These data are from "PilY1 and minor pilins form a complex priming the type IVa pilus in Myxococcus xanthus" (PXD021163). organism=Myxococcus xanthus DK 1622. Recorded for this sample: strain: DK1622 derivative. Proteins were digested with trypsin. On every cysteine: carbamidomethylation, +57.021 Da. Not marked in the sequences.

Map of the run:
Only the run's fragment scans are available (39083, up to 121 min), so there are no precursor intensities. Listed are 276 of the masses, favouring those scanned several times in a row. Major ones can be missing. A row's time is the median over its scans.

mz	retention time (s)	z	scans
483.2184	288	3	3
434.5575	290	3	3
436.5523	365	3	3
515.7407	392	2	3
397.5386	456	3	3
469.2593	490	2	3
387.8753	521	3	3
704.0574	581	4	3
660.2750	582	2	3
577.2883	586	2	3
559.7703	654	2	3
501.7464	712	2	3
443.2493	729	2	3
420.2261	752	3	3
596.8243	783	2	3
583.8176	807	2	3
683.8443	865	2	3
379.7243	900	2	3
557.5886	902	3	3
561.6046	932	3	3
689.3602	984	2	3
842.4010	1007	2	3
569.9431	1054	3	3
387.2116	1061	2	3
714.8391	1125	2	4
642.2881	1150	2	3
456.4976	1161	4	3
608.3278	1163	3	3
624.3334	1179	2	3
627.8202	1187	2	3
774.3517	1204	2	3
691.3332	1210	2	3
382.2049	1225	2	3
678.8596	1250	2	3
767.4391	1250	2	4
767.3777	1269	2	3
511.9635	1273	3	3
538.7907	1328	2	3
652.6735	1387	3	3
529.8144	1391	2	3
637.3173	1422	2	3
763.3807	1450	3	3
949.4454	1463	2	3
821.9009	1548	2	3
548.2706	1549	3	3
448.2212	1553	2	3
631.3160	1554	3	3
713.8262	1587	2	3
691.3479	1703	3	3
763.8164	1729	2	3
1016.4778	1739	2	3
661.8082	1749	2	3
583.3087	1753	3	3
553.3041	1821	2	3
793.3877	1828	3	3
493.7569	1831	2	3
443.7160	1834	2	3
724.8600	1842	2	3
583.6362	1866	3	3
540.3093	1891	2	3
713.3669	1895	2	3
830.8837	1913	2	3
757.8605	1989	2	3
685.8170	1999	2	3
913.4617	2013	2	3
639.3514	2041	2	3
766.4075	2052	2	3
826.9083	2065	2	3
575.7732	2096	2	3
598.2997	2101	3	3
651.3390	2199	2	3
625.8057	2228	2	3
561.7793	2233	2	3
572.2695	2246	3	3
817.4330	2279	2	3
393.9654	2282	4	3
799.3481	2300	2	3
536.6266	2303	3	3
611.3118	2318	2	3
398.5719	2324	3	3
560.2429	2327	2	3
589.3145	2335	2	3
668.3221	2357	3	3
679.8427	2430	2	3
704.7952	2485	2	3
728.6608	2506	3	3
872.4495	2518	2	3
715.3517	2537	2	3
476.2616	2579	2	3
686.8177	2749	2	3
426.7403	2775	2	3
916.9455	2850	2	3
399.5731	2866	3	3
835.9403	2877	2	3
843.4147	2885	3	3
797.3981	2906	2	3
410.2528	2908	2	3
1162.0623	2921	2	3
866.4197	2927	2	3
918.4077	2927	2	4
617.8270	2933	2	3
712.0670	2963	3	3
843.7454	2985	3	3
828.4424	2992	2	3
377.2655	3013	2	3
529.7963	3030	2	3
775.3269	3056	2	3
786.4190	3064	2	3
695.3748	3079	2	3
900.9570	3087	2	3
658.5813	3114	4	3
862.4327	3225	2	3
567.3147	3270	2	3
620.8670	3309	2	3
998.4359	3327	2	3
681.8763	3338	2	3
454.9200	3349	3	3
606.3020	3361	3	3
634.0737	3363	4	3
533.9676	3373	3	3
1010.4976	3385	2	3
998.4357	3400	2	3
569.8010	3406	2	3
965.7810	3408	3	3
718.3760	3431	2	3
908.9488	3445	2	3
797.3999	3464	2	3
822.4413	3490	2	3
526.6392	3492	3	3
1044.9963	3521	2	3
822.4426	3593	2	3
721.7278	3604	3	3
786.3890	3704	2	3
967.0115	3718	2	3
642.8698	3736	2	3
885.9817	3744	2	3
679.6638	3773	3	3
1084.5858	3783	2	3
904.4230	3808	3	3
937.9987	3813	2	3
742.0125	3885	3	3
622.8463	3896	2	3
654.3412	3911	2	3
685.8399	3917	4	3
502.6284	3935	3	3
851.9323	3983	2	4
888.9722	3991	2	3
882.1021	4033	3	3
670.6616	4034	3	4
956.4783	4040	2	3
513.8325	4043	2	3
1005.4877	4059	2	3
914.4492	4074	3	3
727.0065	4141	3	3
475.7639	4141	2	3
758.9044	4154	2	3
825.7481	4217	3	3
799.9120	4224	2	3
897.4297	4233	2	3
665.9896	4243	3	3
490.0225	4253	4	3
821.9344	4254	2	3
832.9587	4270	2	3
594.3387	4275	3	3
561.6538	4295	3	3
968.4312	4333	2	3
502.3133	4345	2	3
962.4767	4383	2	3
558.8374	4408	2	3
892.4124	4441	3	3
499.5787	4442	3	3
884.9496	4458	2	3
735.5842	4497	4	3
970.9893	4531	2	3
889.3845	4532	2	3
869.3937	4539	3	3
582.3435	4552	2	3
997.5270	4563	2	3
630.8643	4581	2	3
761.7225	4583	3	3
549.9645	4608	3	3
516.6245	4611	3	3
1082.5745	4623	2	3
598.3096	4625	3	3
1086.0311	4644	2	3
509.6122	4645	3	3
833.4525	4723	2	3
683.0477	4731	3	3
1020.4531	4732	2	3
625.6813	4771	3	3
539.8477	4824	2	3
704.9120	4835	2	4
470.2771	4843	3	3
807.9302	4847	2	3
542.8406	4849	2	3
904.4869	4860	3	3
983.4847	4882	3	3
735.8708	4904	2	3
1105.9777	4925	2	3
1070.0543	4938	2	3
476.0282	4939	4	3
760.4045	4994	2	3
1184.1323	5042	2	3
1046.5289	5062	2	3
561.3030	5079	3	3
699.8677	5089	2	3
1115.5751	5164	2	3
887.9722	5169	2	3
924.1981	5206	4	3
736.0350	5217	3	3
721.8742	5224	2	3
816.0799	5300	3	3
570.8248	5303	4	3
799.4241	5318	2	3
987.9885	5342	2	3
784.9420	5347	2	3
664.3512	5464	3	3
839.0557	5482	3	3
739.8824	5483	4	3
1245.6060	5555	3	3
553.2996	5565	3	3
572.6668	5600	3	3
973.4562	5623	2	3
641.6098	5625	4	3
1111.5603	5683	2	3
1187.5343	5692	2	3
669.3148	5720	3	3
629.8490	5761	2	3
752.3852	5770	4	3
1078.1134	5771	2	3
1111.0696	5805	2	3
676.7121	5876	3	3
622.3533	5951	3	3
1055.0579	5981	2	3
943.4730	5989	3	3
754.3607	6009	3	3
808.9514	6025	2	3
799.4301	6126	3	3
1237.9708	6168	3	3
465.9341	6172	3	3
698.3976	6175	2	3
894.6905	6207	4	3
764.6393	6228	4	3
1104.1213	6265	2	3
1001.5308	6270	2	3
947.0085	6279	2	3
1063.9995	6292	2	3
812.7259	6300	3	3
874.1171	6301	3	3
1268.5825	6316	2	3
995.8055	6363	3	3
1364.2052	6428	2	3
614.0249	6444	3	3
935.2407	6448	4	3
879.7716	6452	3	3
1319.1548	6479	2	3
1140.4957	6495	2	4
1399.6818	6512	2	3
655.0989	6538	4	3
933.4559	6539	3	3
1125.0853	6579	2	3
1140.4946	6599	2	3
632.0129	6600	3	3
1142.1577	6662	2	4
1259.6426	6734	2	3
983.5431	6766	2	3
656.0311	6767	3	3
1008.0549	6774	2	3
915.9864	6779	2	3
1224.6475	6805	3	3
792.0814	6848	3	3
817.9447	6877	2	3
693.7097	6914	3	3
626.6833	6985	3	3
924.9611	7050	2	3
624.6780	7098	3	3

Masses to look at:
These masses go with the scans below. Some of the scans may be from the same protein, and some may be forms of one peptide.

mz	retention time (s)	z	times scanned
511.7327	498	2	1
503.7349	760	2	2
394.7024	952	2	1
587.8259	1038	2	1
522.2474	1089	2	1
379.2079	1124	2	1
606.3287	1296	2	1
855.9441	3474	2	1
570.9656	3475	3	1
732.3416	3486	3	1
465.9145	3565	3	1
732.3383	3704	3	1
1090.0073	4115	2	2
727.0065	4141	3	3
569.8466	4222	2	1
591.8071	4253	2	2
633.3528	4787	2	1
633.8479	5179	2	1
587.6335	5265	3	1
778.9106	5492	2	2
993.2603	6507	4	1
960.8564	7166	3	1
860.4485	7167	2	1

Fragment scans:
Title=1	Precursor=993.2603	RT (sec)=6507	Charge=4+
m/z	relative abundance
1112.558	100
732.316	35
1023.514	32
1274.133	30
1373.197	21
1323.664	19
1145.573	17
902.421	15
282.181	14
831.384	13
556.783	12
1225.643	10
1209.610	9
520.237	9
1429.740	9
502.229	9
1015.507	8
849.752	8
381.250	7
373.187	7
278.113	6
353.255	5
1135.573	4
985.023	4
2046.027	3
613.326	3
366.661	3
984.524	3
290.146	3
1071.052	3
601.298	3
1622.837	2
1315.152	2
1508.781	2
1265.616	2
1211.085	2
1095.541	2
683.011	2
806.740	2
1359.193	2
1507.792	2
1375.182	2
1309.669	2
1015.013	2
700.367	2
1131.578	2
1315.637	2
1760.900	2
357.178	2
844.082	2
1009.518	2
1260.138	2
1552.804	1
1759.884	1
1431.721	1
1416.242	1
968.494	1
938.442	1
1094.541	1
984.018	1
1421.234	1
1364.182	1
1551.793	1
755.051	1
Assignments: y2 +DR 290.146 | y4 +TE 520.237 | y6 +PD 732.316 | y6 2+ 366.661 | y7 +V 831.384 | y8 +A 902.421 | y9 +L 1015.507 | y10 +P 1112.558 | y10 2+ 556.783 | y11 +I 1225.643 | y11 2+ 613.326 | b2 +NY 278.113 | b13 1551.793 | b14 +A 1622.837 | b15 +H 1759.884 | b18 +TGQ 2046.027 | b18 2+ 1023.514 | b20 2+ +PF 1145.573 | b21 2+ +Q 1209.610 | b21 3+ 806.740 | b22 2+ +E 1274.133 | b22 3+ 849.752 | b23 2+ +V 1323.664 | b24 2+ +V 1373.197 | b25 2+ +I 1429.740 | y4-H2O 502.229 | y10-H2O 1094.541 | y10-NH3 1095.541 | b22-NH3 2+ 1265.616 | b23-NH3 2+ 1315.152 | b24-H2O 2+ 1364.182 | b25-NH3 2+ 1421.234 | int. PLA 282.181 | int. QEV 357.178 | int. QPF 373.187 | int. PLAV 381.250 | int. PFQEV 601.298 | int. PFQEVV 700.367 | b13 iso1 1552.804 | b15 iso1 1760.900
Suggested sequence: NYSSWSLRPYLALAHTGQPFQEVVIPLAVPDTEDR
How sure: secure

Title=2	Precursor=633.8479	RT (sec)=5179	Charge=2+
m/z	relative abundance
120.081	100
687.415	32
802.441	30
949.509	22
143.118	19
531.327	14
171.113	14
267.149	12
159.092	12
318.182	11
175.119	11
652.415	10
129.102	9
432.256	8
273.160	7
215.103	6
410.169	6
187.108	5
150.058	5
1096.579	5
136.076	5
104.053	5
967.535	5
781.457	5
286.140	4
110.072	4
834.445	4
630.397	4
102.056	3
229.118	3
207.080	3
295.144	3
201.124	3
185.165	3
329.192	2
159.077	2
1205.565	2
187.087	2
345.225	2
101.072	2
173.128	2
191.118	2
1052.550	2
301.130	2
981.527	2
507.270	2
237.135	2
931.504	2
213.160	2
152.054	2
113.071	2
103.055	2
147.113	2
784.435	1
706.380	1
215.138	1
Assignments: y1 +R 175.119 | y3 +AV 345.225 | y4 +S 432.256 | y5 +V 531.327 | y6 +V 630.397 | y7 +G 687.415 | y8 +N[Deamidated] 802.441 | y9 +F 949.509 | y10 +F 1096.579 | b2 +GL 171.113 | b3 +F 318.182 | y8-H2O 784.435 | y9-H2O 931.504 | a2 143.118 | int. SA 159.077 | int. VS 187.108 | int. FF-CO 267.149 | int. FF 295.144 | int. FFN[Deamidated] 410.169 | Imm-F 120.081
Suggested sequence: GLFFN[Deamidated]GVVSAVR
How sure: secure

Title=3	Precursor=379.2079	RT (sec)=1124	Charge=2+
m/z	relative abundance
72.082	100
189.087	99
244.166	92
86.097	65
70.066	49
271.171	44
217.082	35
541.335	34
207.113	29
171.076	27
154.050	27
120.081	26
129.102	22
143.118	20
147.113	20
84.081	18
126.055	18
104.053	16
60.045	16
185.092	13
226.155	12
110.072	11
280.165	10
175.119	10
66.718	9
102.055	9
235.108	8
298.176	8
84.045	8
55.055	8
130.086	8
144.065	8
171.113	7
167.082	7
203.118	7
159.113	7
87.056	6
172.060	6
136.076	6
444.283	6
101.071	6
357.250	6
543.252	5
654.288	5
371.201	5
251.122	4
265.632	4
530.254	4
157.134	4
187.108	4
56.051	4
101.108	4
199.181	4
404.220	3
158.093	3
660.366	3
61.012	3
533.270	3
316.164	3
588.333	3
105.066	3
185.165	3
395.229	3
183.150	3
Assignments: y1 +K 147.113 | y2 +P 244.166 | y3 +I 357.250 | y4 +S 444.283 | y5 +P 541.335 | y5 2+ 271.171 | b2 +SE 217.082 | y1-H2O 129.102 | y1-NH3 130.086 | y2-H2O 226.155 | a1 60.045 | a2 189.087 | int. PS-H2O 167.082 | int. PS 185.092 | int. PSI-H2O 280.165 | int. PSI 298.176 | int. PSIP 395.229 | Imm-P 70.066 | Imm-E-H2O 84.045 | Imm-K-NH3 84.081 | Imm-L/I 86.097 | Imm-K 101.108 | Imm-E 102.055
Suggested sequence: SEPSIPK
How sure: secure

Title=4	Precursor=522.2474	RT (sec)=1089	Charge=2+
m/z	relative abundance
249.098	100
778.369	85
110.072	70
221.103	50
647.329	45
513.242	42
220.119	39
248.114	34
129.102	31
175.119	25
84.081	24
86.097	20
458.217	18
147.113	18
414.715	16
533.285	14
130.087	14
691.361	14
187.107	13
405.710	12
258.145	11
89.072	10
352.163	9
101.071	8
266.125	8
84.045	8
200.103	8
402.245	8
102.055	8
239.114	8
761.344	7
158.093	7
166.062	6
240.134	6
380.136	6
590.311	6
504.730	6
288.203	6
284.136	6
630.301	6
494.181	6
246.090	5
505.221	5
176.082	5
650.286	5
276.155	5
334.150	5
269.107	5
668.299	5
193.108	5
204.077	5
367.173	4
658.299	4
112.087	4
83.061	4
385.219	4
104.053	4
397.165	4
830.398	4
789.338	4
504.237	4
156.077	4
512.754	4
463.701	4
Assignments: y1 +R 175.119 | y2 +L 288.203 | y3 +N 402.245 | y4 +M 533.285 | y5 +N 647.329 | y6 +M 778.369 | y7 2+ +H 458.217 | b2 +QH 266.125 | b3 +M 397.165 | y1-NH3 158.093 | y3-NH3 385.219 | y5-NH3 630.301 | y6-NH3 761.344 | b2-H2O 248.114 | b2-NH3 249.098 | b3-NH3 380.136 | b4-NH3 494.181 | a1 101.071 | parent-H2O 2+ 513.242 | int. MN 246.090 | int. HM 269.107 | Imm-Q-NH3 84.045 | Imm-L/I 86.097 | Imm-M 104.053 | Imm-H 110.072 | Imm-R-NH3 112.087
Suggested sequence: QHMNMNLR
How sure: secure

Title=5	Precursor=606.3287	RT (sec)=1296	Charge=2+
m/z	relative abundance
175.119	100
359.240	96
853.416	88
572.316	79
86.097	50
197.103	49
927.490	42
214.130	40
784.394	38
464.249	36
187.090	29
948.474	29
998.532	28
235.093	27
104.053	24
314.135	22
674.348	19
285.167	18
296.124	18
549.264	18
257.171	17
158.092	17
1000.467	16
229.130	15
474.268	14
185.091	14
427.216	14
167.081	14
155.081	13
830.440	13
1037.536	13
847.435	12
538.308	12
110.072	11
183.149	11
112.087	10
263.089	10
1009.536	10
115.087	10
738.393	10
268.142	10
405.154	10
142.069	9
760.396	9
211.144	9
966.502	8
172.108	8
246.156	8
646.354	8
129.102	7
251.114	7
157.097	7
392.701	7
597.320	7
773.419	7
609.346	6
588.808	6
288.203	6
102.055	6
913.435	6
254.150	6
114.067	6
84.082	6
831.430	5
Assignments: y1 +R 175.119 | y2 +A 246.156 | y3 +I 359.240 | y4 +D 474.268 | y6 +AE 674.348 | y7 +V 773.419 | y8 +G 830.440 | y9 +P 927.490 | y9 2+ 464.249 | y10 +A 998.532 | b2 +GR 214.130 | b3 +A 285.167 | b6 +PGV 538.308 | b7 +A 609.346 | b8 +E 738.393 | b9 +D 853.416 | b9 2+ 427.216 | b10 +I 966.502 | b11 +A 1037.536 | y1-NH3 158.092 | y2-NH3 229.130 | b2-NH3 197.103 | b3-NH3 268.142 | a3 257.171 | parent-H2O 2+ 597.320 | int. GV-CO 129.102 | int. PG 155.081 | int. GV 157.097 | int. PGV 254.150 | Imm-L/I 86.097 | Imm-E 102.055 | Imm-R-NH3 112.087
Suggested sequence: GRAPGVAEDIAR
How sure: secure
Likely interfering peptide: IPSEPDPATQR, 2+, precursor 605.81. Ions: b2 211.144 | y5 572.316 | y7 784.394 | y8 913.435 | y9 1000.467

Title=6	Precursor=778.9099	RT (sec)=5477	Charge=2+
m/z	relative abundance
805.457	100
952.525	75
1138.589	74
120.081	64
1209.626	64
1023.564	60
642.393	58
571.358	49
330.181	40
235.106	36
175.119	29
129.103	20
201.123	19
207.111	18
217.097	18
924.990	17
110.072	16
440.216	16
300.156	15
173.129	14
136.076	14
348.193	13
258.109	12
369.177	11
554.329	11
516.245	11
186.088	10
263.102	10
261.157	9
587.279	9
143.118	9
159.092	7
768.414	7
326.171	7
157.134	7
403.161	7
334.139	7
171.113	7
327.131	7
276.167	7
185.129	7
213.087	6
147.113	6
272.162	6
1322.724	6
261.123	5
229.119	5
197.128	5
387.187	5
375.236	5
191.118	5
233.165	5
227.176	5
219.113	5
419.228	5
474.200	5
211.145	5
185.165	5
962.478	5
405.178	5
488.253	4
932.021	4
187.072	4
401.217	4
Assignments: y1 +R 175.119 | y2 +T 276.167 | y3 +V 375.236 | y5 +PV 571.358 | y6 +A 642.393 | y7 +Y 805.457 | y8 +F 952.525 | y9 +A 1023.564 | y10 +D 1138.589 | y11 +A 1209.626 | b2 +FS 235.106 | b3 +I 348.193 | b4 +A 419.228 | y5-NH3 554.329 | b2-H2O 217.097 | b3-H2O 330.181 | b4-H2O 401.217 | b5-H2O 516.245 | b6-H2O 587.279 | a2 207.111 | int. IA-CO 157.134 | int. SI-CO 173.129 | int. IA 185.129 | int. AD 187.072 | int. AF-CO 191.118 | int. PV 197.128 | int. SI 201.123 | int. AF 219.113 | int. ADA 258.109 | int. SIA 272.162 | int. IAD 300.156 | int. DAF 334.139 | int. SIAD 387.187 | int. ADAF 405.178 | Imm-F 120.081 | Imm-Y 136.076
Suggested sequence: FSIADAFYAPVVTR
How sure: secure

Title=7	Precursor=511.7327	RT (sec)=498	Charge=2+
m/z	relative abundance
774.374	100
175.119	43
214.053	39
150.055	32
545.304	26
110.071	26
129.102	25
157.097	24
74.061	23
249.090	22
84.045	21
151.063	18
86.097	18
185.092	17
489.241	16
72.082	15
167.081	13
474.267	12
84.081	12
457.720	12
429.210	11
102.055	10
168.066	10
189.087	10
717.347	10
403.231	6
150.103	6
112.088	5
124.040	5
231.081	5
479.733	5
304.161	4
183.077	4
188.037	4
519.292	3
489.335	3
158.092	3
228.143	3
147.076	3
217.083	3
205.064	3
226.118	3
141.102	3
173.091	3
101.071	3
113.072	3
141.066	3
Assignments: y1 +R 175.119 | y2 +E 304.161 | y3 +V 403.231 | y4 +A 474.267 | y5 +A 545.304 | y7 +GD 717.347 | y8 +G 774.374 | b2 +TM[Oxidation] 249.090 | y1-NH3 158.092 | b2-CH4SO 185.092 | b2-H2O 231.081 | a1 74.061 | parent-CH4SO 2+ 479.733 | int. M[Oxidation]G 205.064 | Imm-V 72.082 | Imm-E-H2O 84.045 | Imm-E 102.055 | Imm-R-NH3 112.088
Suggested sequence: TM[Oxidation]GGDAAVER
How sure: secure

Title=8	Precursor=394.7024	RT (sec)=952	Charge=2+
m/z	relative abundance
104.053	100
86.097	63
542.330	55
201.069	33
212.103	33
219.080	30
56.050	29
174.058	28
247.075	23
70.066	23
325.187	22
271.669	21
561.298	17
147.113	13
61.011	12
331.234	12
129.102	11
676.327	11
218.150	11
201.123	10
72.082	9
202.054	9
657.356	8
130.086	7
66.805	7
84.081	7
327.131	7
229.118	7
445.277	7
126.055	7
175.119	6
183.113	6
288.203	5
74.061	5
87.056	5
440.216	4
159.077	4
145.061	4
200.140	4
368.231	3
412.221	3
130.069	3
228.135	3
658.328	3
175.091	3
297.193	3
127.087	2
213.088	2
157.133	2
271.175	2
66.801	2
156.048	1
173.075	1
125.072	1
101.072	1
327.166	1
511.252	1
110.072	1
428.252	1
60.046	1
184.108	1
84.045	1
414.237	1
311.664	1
Assignments: y1 +K 147.113 | y2 +A 218.150 | y3 +I 331.234 | y4 +N 445.277 | y5 +P 542.330 | y5 2+ 271.669 | y6 +D 657.356 | b2 +MD 247.075 | y1-H2O 129.102 | y1-NH3 130.086 | y2-H2O 200.140 | y2-NH3 201.123 | y4-NH3 428.252 | a2 219.080 | int. PN-CO 184.108 | int. PN 212.103 | int. DP 213.088 | int. NI 228.135 | int. PNI 325.187 | int. DPN 327.131 | int. DPNI 440.216 | Imm-P 70.066 | Imm-K-NH3 84.081 | Imm-L/I 86.097 | Imm-N 87.056 | Imm-M 104.053
Suggested sequence: MDPNIAK
How sure: secure

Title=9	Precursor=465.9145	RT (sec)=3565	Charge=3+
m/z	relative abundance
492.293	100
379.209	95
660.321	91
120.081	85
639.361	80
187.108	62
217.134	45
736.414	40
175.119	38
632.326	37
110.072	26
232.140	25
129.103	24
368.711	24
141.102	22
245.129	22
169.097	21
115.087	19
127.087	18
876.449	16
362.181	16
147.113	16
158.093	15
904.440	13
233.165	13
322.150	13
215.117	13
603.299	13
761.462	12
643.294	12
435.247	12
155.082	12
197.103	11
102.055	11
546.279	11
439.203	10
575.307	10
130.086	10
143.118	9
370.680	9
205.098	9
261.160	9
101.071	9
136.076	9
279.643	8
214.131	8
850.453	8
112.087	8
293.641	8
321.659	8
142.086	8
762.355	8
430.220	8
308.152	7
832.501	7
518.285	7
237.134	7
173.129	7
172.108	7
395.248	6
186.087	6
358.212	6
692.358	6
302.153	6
Assignments: y1 +R 175.119 | y2 +G 232.140 | y3 +F 379.209 | y4 +L 492.293 | y5 +F 639.361 | y6 +P 736.414 | y6 2+ 368.711 | y8 +GG 850.453 | b2 +GR 214.131 | b5 +FGQ 546.279 | b6 +G 603.299 | b6 2+ 302.153 | b7 +G 660.321 | b9 +PF 904.440 | y1-NH3 158.093 | y3-NH3 362.181 | b2-NH3 197.103 | b6-NH3 2+ 293.641 | b7-NH3 643.294 | b7-H2O 2+ 321.659 | b7-NH3 2+ 322.150 | b8-NH3 2+ 370.680 | a5 518.285 | a6 575.307 | a7 632.326 | a9 876.449 | int. GP-CO 127.087 | int. GP 155.082 | int. GQ 186.087 | int. FG 205.098 | int. PF-CO 217.134 | int. FL-CO 233.165 | int. PF 245.129 | int. FL 261.160 | int. PFL 358.212 | Imm-Q 101.071 | Imm-R-NH3 112.087 | Imm-F 120.081
Suggested sequence: GRFGQGGPFLFGR
How sure: secure

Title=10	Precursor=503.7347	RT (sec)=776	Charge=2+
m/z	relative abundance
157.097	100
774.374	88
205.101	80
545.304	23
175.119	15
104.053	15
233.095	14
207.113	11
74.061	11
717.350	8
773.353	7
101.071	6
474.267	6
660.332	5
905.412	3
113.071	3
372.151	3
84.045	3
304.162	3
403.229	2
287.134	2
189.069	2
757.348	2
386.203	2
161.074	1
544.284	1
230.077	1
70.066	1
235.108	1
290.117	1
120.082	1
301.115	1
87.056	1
Relative to scan 7, the neutral mass is about 16.00 Da lighter. Recurring here: scan 7's y1, y2, y3, y4, y5, y7 and y8. Moved by the same mass: that scan's b2 to 233.095.
Assignments: y1 +R 175.119 | y2 +E 304.162 | y3 +V 403.229 | y4 +A 474.267 | y5 +A 545.304 | y6 +D 660.332 | y7 +G 717.350 | y8 +G 774.374 | y9 +M 905.412 | b2 +TM 233.095 | b3 +G 290.117 | y2-NH3 287.134 | y3-NH3 386.203 | y8-NH3 757.348 | a1 74.061 | a2 205.101 | int. MG-CO 161.074 | int. MG 189.069 | int. GGD 230.077 | int. GGDA 301.115 | Imm-E-H2O 84.045 | Imm-M 104.053
Suggested sequence: TMGGDAAVER
How sure: secure

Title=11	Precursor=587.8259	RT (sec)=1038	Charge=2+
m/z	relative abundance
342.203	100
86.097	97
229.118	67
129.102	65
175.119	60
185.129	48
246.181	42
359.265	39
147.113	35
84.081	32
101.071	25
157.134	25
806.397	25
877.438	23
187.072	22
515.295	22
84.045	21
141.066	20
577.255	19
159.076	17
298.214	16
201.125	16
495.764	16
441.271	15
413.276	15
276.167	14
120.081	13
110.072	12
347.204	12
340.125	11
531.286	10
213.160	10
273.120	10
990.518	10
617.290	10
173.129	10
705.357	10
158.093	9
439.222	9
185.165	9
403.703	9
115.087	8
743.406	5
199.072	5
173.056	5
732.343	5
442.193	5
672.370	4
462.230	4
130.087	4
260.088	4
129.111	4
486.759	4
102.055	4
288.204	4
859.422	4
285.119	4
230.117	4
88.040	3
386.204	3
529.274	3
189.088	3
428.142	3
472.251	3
Assignments: y1 +R 175.119 | y3 +TA 347.204 | y4 +D 462.230 | y5 +D 577.255 | y6 +K 705.357 | y7 +T 806.397 | y7 2+ 403.703 | y8 +A 877.438 | y8 2+ 439.222 | y9 +L 990.518 | y9 2+ 495.764 | y10 2+ +A 531.286 | b2 +LA 185.129 | b3 +L 298.214 | y1-NH3 158.093 | y8-H2O 859.422 | y9-H2O 2+ 486.759 | a2 157.134 | Imm-K-NH3 84.081 | Imm-L/I 86.097 | Imm-D 88.040
Suggested sequence: LALATKDDTAR
How sure: secure

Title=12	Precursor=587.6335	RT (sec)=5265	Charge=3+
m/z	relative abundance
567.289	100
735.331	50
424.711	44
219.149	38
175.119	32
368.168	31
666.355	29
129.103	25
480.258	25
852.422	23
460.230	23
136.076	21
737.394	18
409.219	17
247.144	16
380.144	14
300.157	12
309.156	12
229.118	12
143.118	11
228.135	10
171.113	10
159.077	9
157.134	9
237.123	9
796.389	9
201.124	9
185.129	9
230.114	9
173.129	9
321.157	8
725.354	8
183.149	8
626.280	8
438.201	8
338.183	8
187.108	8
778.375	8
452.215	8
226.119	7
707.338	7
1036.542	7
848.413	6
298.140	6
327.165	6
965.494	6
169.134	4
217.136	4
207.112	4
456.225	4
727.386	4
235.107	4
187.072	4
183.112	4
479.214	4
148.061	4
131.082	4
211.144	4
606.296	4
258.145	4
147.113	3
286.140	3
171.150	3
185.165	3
Assignments: y1 +R 175.119 | y2 +Y 338.183 | y3 +A 409.219 | y4 +A 480.258 | y5 +S 567.289 | y6 +V 666.355 | y7 +A 737.394 | y8 +D 852.422 | y10 +AL 1036.542 | b2 +FV 247.144 | b5 +TYD 626.280 | b6 +V 725.354 | b7 +A 796.389 | y2-NH3 321.157 | b6-H2O 707.338 | b7-H2O 778.375 | a2 219.149 | int. SA-CO 131.082 | int. VA-CO 143.118 | int. AL-CO 157.134 | int. SA 159.077 | int. VA 171.113 | int. VT-CO 173.129 | int. VT-H2O 183.112 | int. AL 185.129 | int. DA 187.072 | int. VS 187.108 | int. VT 201.124 | int. AY-CO 207.112 | int. LD 229.118 | int. SAA 230.114 | int. AY 235.107 | int. AVS 258.145 | int. DVA 286.140 | int. ALD 300.157 | int. TYD 380.144 | int. VTYD 479.214 | Imm-Y 136.076
Suggested sequence: FVTYDVALDAVSAAYR
How sure: secure

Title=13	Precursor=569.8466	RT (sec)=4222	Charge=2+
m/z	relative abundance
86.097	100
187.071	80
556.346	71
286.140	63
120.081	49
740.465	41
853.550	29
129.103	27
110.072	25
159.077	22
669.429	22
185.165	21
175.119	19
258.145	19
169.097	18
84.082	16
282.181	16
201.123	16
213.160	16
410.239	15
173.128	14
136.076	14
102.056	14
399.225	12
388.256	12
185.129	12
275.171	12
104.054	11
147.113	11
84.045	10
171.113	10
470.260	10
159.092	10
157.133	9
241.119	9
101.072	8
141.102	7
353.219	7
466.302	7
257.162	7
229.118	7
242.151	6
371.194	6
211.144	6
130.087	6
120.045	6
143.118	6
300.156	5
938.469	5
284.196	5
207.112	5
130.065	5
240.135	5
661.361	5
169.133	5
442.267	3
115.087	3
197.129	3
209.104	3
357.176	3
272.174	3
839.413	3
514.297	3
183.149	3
Assignments: y1 +K 147.113 | y2 +Q 275.171 | y3 +L 388.256 | y5 +PA 556.346 | y6 +L 669.429 | y7 +A 740.465 | y8 +L 853.550 | b2 +DA 187.071 | b3 +V 286.140 | b4 +L 399.225 | b5 +A 470.260 | y1-H2O 129.103 | y1-NH3 130.087 | y2-H2O 257.162 | y4-NH3 442.267 | a2 159.077 | a3 258.145 | int. PA-CO 141.102 | int. AV-CO 143.118 | int. LA-CO 157.133 | int. PA 169.097 | int. AV 171.113 | int. LP-CO 183.149 | int. LA 185.129 | int. VL-CO 185.165 | int. LP 211.144 | int. VL 213.160 | int. LQ 242.151 | int. ALP 282.181 | int. AVL 284.196 | int. ALPA 353.219 | int. PALQ 410.239 | Imm-Q-NH3 84.045 | Imm-K-NH3 84.082 | Imm-L/I 86.097 | Imm-Q 101.072
Suggested sequence: DAVLALPALQK
How sure: secure

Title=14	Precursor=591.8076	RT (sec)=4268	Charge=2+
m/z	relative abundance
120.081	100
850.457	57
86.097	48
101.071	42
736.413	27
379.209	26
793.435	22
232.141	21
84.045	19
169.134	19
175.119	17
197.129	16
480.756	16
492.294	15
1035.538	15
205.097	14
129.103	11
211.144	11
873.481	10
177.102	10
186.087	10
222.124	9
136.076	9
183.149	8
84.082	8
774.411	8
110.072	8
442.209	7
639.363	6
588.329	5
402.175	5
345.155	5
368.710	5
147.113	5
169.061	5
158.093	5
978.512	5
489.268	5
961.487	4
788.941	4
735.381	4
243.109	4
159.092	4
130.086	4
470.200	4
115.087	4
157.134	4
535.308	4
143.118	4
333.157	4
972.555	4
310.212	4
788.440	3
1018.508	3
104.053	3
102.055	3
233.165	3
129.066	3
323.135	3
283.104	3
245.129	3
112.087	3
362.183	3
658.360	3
Against scan 9, the neutral mass is about 213.12 Da lighter. Shared peaks include that scan's y1, y2, y3, y4, y5, y6, y6 2+ and y8. Shifted by that mass: scan 9's b5 to 333.157 (b3 here).
Assignments: y1 +R 175.119 | y2 +G 232.141 | y3 +F 379.209 | y4 +L 492.294 | y5 +F 639.363 | y6 +P 736.413 | y6 2+ 368.710 | y7 +G 793.435 | y8 +G 850.457 | y9 +Q 978.512 | y10 +G 1035.538 | b2 +FG 205.097 | b3 +Q 333.157 | y1-NH3 158.093 | y3-NH3 362.183 | y9-NH3 961.487 | y10-NH3 1018.508 | a2 177.102 | int. GQ 186.087 | int. GQG 243.109 | int. PF 245.129 | Imm-Q-NH3 84.045 | Imm-L/I 86.097 | Imm-Q 101.071 | Imm-R-NH3 112.087 | Imm-F 120.081
Suggested sequence: FGQGGPFLFGR
How sure: secure
Likely interfering peptide: LPVVWVGVGEK, 2+, precursor 591.85. Ions: y1 147.113 | b2 211.144 | b3 310.212 | y5 489.268 | y7 774.411 | y8 873.481 | y9 972.555

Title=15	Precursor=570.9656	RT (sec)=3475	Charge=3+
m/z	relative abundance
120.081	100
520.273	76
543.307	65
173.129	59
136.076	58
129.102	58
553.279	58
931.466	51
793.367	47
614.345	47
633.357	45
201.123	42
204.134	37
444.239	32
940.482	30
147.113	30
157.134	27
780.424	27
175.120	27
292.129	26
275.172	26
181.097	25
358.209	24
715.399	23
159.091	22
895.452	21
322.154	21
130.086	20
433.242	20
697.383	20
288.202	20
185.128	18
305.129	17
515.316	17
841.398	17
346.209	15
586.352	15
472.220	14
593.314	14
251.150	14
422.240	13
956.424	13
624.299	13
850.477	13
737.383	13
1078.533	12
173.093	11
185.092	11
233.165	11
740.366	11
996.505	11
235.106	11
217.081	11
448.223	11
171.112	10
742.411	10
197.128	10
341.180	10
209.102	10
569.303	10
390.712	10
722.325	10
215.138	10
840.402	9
Assignments: y1 +K 147.113 | y2 +G 204.134 | y3 +A 275.172 | y4 +A 346.209 | y5 +S 433.242 | y6 +S 520.273 | y7 +L 633.357 | y8 +F 780.424 | y9 +D 895.452 | y10 +T 996.505 | b4 444.239 | b5 +V 543.307 | b6 +A 614.345 | b7 +T 715.399 | b9 +TD 931.466 | b10 +F 1078.533 | y1-H2O 129.102 | y1-NH3 130.086 | b7-H2O 697.383 | a5 515.316 | a6 586.352 | int. VA 171.112 | int. AT 173.093 | int. LS-CO 173.129 | int. LS 201.123 | int. TD 217.081 | Imm-F 120.081
Suggested sequence: RMGVVATTDFLSSAAGK
How sure: secure

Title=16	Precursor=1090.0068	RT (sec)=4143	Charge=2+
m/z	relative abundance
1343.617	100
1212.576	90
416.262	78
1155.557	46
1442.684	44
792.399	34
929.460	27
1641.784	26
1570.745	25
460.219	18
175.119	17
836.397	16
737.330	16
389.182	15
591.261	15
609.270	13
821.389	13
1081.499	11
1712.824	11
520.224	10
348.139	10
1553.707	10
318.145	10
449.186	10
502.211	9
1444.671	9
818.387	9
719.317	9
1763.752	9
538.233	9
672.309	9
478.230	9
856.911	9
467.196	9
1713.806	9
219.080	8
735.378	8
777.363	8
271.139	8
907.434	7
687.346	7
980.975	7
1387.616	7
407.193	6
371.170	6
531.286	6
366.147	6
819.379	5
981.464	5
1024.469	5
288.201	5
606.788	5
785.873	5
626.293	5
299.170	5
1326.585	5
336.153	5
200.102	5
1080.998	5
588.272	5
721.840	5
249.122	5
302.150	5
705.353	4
Assignments: y1 +R 175.119 | y2 +L 288.201 | y4 +GA 416.262 | y5 +D 531.286 | y7 +GF 735.378 | y8 +G 792.399 | y9 +H 929.460 | y11 +PE 1155.557 | y12 +G 1212.576 | y12 2+ 606.788 | y13 +M 1343.617 | y13 2+ 672.309 | y14 +V 1442.684 | y14 2+ 721.840 | y15 +Q 1570.745 | y15 2+ 785.873 | y16 +A 1641.784 | y16 2+ 821.389 | y17 +A 1712.824 | y17 2+ 856.911 | y18 2+ +T 907.434 | y19 2+ +F 980.975 | b2 +MS 219.080 | b3 +F 366.147 | b4 +T 467.196 | b5 +A 538.233 | b6 +A 609.270 | b7 +Q 737.330 | b8 +V 836.397 | b10 +MG 1024.469 | b13 +PEH 1387.616 | b17 1763.752 | y13-NH3 1326.585 | y15-NH3 1553.707 | y15-NH3 2+ 777.363 | b3-H2O 348.139 | b4-H2O 449.186 | b5-H2O 520.224 | b6-H2O 591.261 | b7-H2O 719.317 | b8-H2O 818.387 | b8-NH3 819.379 | parent-H2O 2+ 1080.998 | parent-NH3 2+ 1081.499 | int. AQ 200.102 | int. FT 249.122 | int. AAQ 271.139 | int. AQV 299.170 | int. SFT-H2O 318.145 | int. SFT 336.153 | int. SFTA 407.193
Suggested sequence: MSFTAAQVMGPEHGGFDGALR
How sure: secure

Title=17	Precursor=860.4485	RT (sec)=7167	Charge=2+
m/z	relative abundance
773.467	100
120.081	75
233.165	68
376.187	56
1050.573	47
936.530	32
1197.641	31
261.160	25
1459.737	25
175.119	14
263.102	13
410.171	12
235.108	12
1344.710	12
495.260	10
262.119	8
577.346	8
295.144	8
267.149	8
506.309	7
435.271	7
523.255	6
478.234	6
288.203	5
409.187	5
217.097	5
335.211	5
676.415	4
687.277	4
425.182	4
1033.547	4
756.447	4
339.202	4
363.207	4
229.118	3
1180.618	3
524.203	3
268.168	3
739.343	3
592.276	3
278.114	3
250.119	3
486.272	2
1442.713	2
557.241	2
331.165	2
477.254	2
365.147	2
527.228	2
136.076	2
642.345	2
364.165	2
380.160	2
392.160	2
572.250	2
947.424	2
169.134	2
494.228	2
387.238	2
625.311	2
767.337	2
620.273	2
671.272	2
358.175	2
Assignments: y1 +R 175.119 | y2 +L 288.203 | y3 +F 435.271 | y4 +A 506.309 | y5 +A 577.346 | y6 +V 676.415 | y7 +P 773.467 | y7 2+ 387.238 | y8 +Y 936.530 | y9 +N 1050.573 | y10 +F 1197.641 | y11 +F 1344.710 | y12 +D 1459.737 | b2 +FI 261.160 | b3 +D 376.187 | b4 +F 523.255 | b7 +FNY 947.424 | y7-NH3 756.447 | y9-NH3 1033.547 | y10-NH3 1180.618 | y12-NH3 1442.713 | b3-H2O 358.175 | b6-NH3 767.337 | a2 233.165 | a4 495.260 | int. ID 229.118 | int. DF-CO 235.108 | int. NY-CO 250.119 | int. FN 262.119 | int. DF 263.102 | int. FF-CO 267.149 | int. NY 278.114 | int. FF 295.144 | int. PVAA 339.202 | int. FFN 409.187 | int. DFF 410.171 | int. FNY 425.182 | int. PVAAF 486.272 | int. FFNY 572.250 | Imm-F 120.081 | Imm-Y 136.076
Suggested sequence: FIDFFNYPVAAFLR
How sure: secure

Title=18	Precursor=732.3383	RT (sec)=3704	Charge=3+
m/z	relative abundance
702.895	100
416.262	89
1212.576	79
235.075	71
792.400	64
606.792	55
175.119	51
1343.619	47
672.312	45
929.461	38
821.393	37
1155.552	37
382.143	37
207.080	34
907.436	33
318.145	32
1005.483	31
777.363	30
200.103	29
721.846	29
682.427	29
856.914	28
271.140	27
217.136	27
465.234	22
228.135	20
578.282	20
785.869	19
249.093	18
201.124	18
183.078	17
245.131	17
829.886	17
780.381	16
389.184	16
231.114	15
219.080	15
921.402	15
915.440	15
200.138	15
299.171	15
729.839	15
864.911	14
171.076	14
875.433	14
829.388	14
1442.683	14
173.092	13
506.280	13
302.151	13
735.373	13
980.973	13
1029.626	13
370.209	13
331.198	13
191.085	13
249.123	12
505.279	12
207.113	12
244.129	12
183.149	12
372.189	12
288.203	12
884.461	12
Compared with scan 16, this peptide measures about 15.99 Da heavier. Shared peaks include scan 16's y13 2+, y14, y14 2+, y15 2+, y16 2+, y17 2+, y18 2+ and y19 2+. Moved by the same mass: that scan's b2 to 235.075, b3 to 382.143.
Assignments: y1 +R 175.119 | y2 +L 288.203 | y4 +GA 416.262 | y7 +GFD 735.373 | y8 +G 792.400 | y9 +H 929.461 | y9 2+ 465.234 | y11 +PE 1155.552 | y11 2+ 578.282 | y12 +G 1212.576 | y12 2+ 606.792 | y13 +M 1343.619 | y13 2+ 672.312 | y14 +V 1442.683 | y14 2+ 721.846 | y15 2+ +Q 785.869 | y16 2+ +A 821.393 | y17 2+ +A 856.914 | y18 2+ +T 907.436 | y19 2+ +F 980.973 | b2 +M[Oxidation]S 235.075 | b3 +F 382.143 | y15-NH3 2+ 777.363 | b2-CH4SO 171.076 | b3-CH4SO 318.145 | a2 207.080 | int. TA 173.092 | int. AQ 200.103 | int. QV-CO 200.138 | int. QV 228.135 | int. FT-H2O 231.114 | int. TAA 244.129 | int. FT 249.123 | int. AAQ 271.140 | int. AQV 299.171 | int. AAQV 370.209 | int. TAAQ 372.189
Suggested sequence: M[Oxidation]SFTAAQVMGPEHGGFDGALR
How sure: secure

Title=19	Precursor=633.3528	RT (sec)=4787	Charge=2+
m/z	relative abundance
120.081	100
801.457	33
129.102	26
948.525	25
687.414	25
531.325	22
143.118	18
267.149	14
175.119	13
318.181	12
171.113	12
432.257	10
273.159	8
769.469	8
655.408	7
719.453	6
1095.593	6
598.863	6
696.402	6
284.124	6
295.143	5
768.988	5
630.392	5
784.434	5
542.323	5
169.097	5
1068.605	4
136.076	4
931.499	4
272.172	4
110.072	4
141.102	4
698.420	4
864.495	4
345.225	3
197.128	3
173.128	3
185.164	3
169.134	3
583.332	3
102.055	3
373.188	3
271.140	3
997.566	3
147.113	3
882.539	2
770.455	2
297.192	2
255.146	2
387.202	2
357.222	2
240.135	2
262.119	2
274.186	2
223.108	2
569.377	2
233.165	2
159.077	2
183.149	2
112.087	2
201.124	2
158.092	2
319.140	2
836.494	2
Compared with scan 2, this peptide measures about 0.99 Da lighter. Recurring here: that scan's b2, b3, y1, y3, y4, y5, y6 and y7. Moved by the same mass: that scan's y8 to 801.457, y9 to 948.525, y10 to 1095.593.
Assignments: y1 +R 175.119 | y2 +V 274.186 | y3 +A 345.225 | y4 +S 432.257 | y5 +V 531.325 | y6 +V 630.392 | y7 +G 687.414 | y8 +N 801.457 | y9 +F 948.525 | y10 +F 1095.593 | b2 +GL 171.113 | b3 +F 318.181 | y1-NH3 158.092 | y8-NH3 784.434 | y9-NH3 931.499 | a2 143.118 | int. SA 159.077 | int. FN 262.119 | int. FF-CO 267.149 | int. NGV 271.140 | int. FF 295.143 | int. FNG 319.140 | Imm-R-NH3 112.087 | Imm-F 120.081
Suggested sequence: GLFFNGVVSAVR
How sure: secure

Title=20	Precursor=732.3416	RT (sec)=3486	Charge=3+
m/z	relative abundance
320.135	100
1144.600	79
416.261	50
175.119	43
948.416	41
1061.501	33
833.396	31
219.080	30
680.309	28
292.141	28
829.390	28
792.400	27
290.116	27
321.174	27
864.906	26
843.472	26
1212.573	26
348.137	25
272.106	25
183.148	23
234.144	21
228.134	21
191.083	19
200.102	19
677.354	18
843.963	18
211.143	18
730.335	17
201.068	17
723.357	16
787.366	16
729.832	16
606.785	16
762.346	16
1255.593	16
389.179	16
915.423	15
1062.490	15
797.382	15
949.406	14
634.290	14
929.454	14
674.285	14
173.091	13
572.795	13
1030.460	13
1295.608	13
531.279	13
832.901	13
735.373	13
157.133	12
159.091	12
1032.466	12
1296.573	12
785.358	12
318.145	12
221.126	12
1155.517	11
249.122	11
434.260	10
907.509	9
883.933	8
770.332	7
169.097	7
The same precursor as scan 18, but 4 min earlier. A modification may sit on another residue here, which would move the fragments between the two sites. Recurring here: scan 18's y1, y4, y7, y8, y9, y12 and y12 2+.
Assignments: y1 +R 175.119 | y4 +GAL 416.261 | y5 +D 531.279 | y7 +GF 735.373 | y8 +G 792.400 | y9 +H 929.454 | y12 +GPE 1212.573 | y12 2+ 606.785 | y13 2+ +M[Oxidation] 680.309 | y14 2+ +V 729.832 | y16 2+ +AQ 829.390 | y17 2+ +A 864.906 | y18 2+ +T 915.423 | y20 2+ +SF 1032.466 | b2 +MS 219.080 | y13-CH4SO 1295.608 | y15-NH3 2+ 785.358 | b2-H2O 201.068 | b3-H2O 348.137 | a2 191.083 | y14 2+ iso1 730.335
Suggested sequence: MSFTAAQVM[Oxidation]GPEHGGFDGALR
How sure: secure

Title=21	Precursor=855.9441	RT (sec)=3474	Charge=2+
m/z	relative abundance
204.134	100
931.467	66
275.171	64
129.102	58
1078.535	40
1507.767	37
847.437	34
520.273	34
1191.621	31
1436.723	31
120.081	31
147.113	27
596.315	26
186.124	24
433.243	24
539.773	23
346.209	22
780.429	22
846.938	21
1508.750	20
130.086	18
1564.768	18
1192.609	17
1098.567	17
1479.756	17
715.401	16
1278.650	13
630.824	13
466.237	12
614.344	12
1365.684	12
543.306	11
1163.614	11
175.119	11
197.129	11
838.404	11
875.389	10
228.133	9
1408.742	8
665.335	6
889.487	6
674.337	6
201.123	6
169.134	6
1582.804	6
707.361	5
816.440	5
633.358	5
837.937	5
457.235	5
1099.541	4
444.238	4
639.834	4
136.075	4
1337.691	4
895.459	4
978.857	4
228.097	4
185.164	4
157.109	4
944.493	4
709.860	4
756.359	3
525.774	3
The same neutral mass as scan 15, at another charge and at about the same time. Shared peaks include that scan's y2, y3, y4, y5, y6, y7, y8 and y9.
Assignments: y1 +K 147.113 | y2 +G 204.134 | y3 +A 275.171 | y4 +A 346.209 | y5 +S 433.243 | y6 +S 520.273 | y7 +L 633.358 | y8 +F 780.429 | y9 +D 895.459 | b4 444.238 | b5 +V 543.306 | b6 +A 614.344 | b8 +TT 816.440 | b9 +D 931.467 | b9 2+ 466.237 | b10 +F 1078.535 | b10 2+ 539.773 | b11 +L 1191.621 | b11 2+ 596.315 | b12 +S 1278.650 | b12 2+ 639.834 | b13 +S 1365.684 | b14 +A 1436.723 | b15 +A 1507.767 | b16 +G 1564.768 | y1-H2O 129.102 | y1-NH3 130.086 | y2-H2O 186.124 | b9-H2O 2+ 457.235 | b12-H2O 2+ 630.824 | b13-H2O 2+ 674.337 | b14-H2O 2+ 709.860 | a13 1337.691 | a15 1479.756 | parent-H2O 2+ 846.938 | parent-NH3 2+ 847.437 | int. LS 201.123 | Imm-F 120.081
Suggested sequence: RMGVVATTDFLSSAAGK
How sure: secure

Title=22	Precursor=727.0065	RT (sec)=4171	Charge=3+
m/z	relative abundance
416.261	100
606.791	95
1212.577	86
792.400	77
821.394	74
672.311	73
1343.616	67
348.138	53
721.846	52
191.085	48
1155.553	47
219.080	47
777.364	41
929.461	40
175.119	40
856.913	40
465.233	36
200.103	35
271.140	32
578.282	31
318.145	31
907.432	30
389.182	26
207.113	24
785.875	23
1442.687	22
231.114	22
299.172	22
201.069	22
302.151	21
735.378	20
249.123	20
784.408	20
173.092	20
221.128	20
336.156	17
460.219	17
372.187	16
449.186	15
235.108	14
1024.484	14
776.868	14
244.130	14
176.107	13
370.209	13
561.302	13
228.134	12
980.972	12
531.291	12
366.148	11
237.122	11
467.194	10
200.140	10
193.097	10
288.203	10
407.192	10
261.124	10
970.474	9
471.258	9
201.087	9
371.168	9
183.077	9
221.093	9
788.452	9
Same neutral mass as scan 16, at another charge and at about the same time. The peaks in common include that scan's y13 2+, y14, y14 2+, y15 2+, y16 2+, y17 2+, y18 2+ and y19 2+.
Assignments: y1 +R 175.119 | y2 +L 288.203 | y4 +GA 416.261 | y5 +D 531.291 | y7 +GF 735.378 | y8 +G 792.400 | y9 +H 929.461 | y9 2+ 465.233 | y11 +PE 1155.553 | y11 2+ 578.282 | y12 +G 1212.577 | y12 2+ 606.791 | y13 +M 1343.616 | y13 2+ 672.311 | y14 +V 1442.687 | y14 2+ 721.846 | y15 2+ +Q 785.875 | y16 2+ +A 821.394 | y17 2+ +A 856.913 | y18 2+ +T 907.432 | y19 2+ +F 980.972 | y20 2+ +S 1024.484 | b2 +MS 219.080 | b3 +F 366.148 | b4 +T 467.194 | y15-H2O 2+ 776.868 | y15-NH3 2+ 777.364 | b2-H2O 201.069 | b3-H2O 348.138 | b4-H2O 449.186 | a2 191.085 | int. TA 173.092 | int. AQ 200.103 | int. QV-CO 200.140 | int. SF-CO 207.113 | int. FT-CO 221.128 | int. QV 228.134 | int. FT-H2O 231.114 | int. SF 235.108 | int. TAA 244.130 | int. FT 249.123 | int. AAQ 271.140 | int. AQV 299.172 | int. SFT-H2O 318.145 | int. SFT 336.156 | int. AAQV 370.209 | int. TAAQ 372.187 | int. SFTA 407.192
Suggested sequence: MSFTAAQVMGPEHGGFDGALR
How sure: secure

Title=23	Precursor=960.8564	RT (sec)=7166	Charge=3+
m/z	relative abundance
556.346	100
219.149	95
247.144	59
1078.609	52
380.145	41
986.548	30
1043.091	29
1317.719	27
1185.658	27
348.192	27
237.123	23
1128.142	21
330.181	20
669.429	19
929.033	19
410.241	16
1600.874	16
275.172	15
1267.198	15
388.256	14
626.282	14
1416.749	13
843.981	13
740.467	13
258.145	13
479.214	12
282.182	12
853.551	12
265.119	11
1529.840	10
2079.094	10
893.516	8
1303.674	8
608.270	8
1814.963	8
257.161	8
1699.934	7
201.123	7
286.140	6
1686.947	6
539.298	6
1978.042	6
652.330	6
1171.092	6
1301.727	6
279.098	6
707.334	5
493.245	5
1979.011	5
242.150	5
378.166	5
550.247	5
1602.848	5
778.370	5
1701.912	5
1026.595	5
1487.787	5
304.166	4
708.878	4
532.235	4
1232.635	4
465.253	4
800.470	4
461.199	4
Against scan 12, the neutral mass is about 1119.67 Da heavier. Recurring here: that scan's b2 and b5. Shifted by that mass: scan 12's y5 to 1686.947 (y16 here).
Assignments: y2 +QK 275.172 | y3 +L 388.256 | y5 +PA 556.346 | y6 +L 669.429 | y7 +A 740.467 | y8 +L 853.551 | y15 2+ 800.470 | y16 +S 1686.947 | y16 2+ 843.981 | y17 2+ +V 893.516 | y18 2+ +A 929.033 | y19 2+ +D 986.548 | y20 2+ +L 1043.091 | y21 2+ +A 1078.609 | y22 2+ +V 1128.142 | y23 2+ +D 1185.658 | y24 2+ +Y 1267.198 | y25 2+ +T 1317.719 | b2 +FV 247.144 | b3 +T 348.192 | b5 +YD 626.282 | y2-H2O 257.161 | y2-NH3 258.145 | b3-H2O 330.181 | b4-H2O 493.245 | b5-H2O 608.270 | b6-H2O 707.334 | b7-H2O 778.370 | a2 219.149 | int. VT 201.123 | int. TY-CO 237.123 | int. LQ 242.150 | int. TY 265.119 | int. YD 279.098 | int. ALP 282.182 | int. DVA 286.140 | int. YDV 378.166 | int. TYD 380.145 | int. PALQ 410.241 | int. VTYD 479.214
Suggested sequence: FVTYDVALDAVSAAYRDAVLALPALQK
How sure: secure

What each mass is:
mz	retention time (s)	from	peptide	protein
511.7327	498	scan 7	TM[Oxidation]GGDAAVER	TIGR02265 family protein (Q1CVW3)
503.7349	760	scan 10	TMGGDAAVER	TIGR02265 family protein (Q1CVW3)
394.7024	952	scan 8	MDPNIAK	TIGR02265 family protein (Q1CVW3)
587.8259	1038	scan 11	LALATKDDTAR	TIGR02265 family protein (Q1CVW3)
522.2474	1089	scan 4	QHMNMNLR	Glutathione S-transferase domain protein (Q1DDY8)
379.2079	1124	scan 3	SEPSIPK	Glutathione S-transferase domain protein (Q1DDY8)
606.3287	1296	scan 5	GRAPGVAEDIAR	Glutathione S-transferase domain protein (Q1DDY8)
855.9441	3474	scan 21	RMGVVATTDFLSSAAGK	TIGR02265 family protein (Q1CVW3)
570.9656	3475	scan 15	RMGVVATTDFLSSAAGK	TIGR02265 family protein (Q1CVW3)
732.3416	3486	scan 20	MSFTAAQVM[Oxidation]GPEHGGFDGALR	TIGR02265 family protein (Q1CVW3)
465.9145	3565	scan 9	GRFGQGGPFLFGR	Glutathione S-transferase domain protein (Q1DDY8)
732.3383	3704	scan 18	M[Oxidation]SFTAAQVMGPEHGGFDGALR	TIGR02265 family protein (Q1CVW3)
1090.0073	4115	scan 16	MSFTAAQVMGPEHGGFDGALR	TIGR02265 family protein (Q1CVW3)
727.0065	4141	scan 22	MSFTAAQVMGPEHGGFDGALR	TIGR02265 family protein (Q1CVW3)
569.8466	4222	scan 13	DAVLALPALQK	Glutathione S-transferase domain protein (Q1DDY8)
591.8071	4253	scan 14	FGQGGPFLFGR	Glutathione S-transferase domain protein (Q1DDY8)
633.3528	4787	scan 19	GLFFNGVVSAVR	TIGR02265 family protein (Q1CVW3)
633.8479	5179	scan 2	GLFFN[Deamidated]GVVSAVR	TIGR02265 family protein (Q1CVW3)
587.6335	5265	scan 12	FVTYDVALDAVSAAYR	Glutathione S-transferase domain protein (Q1DDY8)
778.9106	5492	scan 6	FSIADAFYAPVVTR	Glutathione S-transferase domain protein (Q1DDY8)
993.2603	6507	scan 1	NYSSWSLRPYLALAHTGQPFQEVVIPLAVPDTEDR	Glutathione S-transferase domain protein (Q1DDY8)
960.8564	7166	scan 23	FVTYDVALDAVSAAYRDAVLALPALQK	Glutathione S-transferase domain protein (Q1DDY8)
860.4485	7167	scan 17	FIDFFNYPVAAFLR	TIGR02265 family protein (Q1CVW3)

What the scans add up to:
- Scans 1, 3, 4, 5, 6, 9, 12, 13, 14 and 23: 10 peptides of Glutathione S-transferase domain protein (MXAN_0874, Q1DDY8). These scans cover residues 12-46, 112-119, 126-137, 147-200 and 207-213 of its 215 residues.
- Scans 2, 7, 8, 10, 11, 15, 16, 17, 18, 19, 20, 21 and 22: 7 peptides of TIGR02265 family protein (MXAN_7352, Q1CVW3). These scans cover residues 4-10, 16-48 and 58-109 of its 198 residues.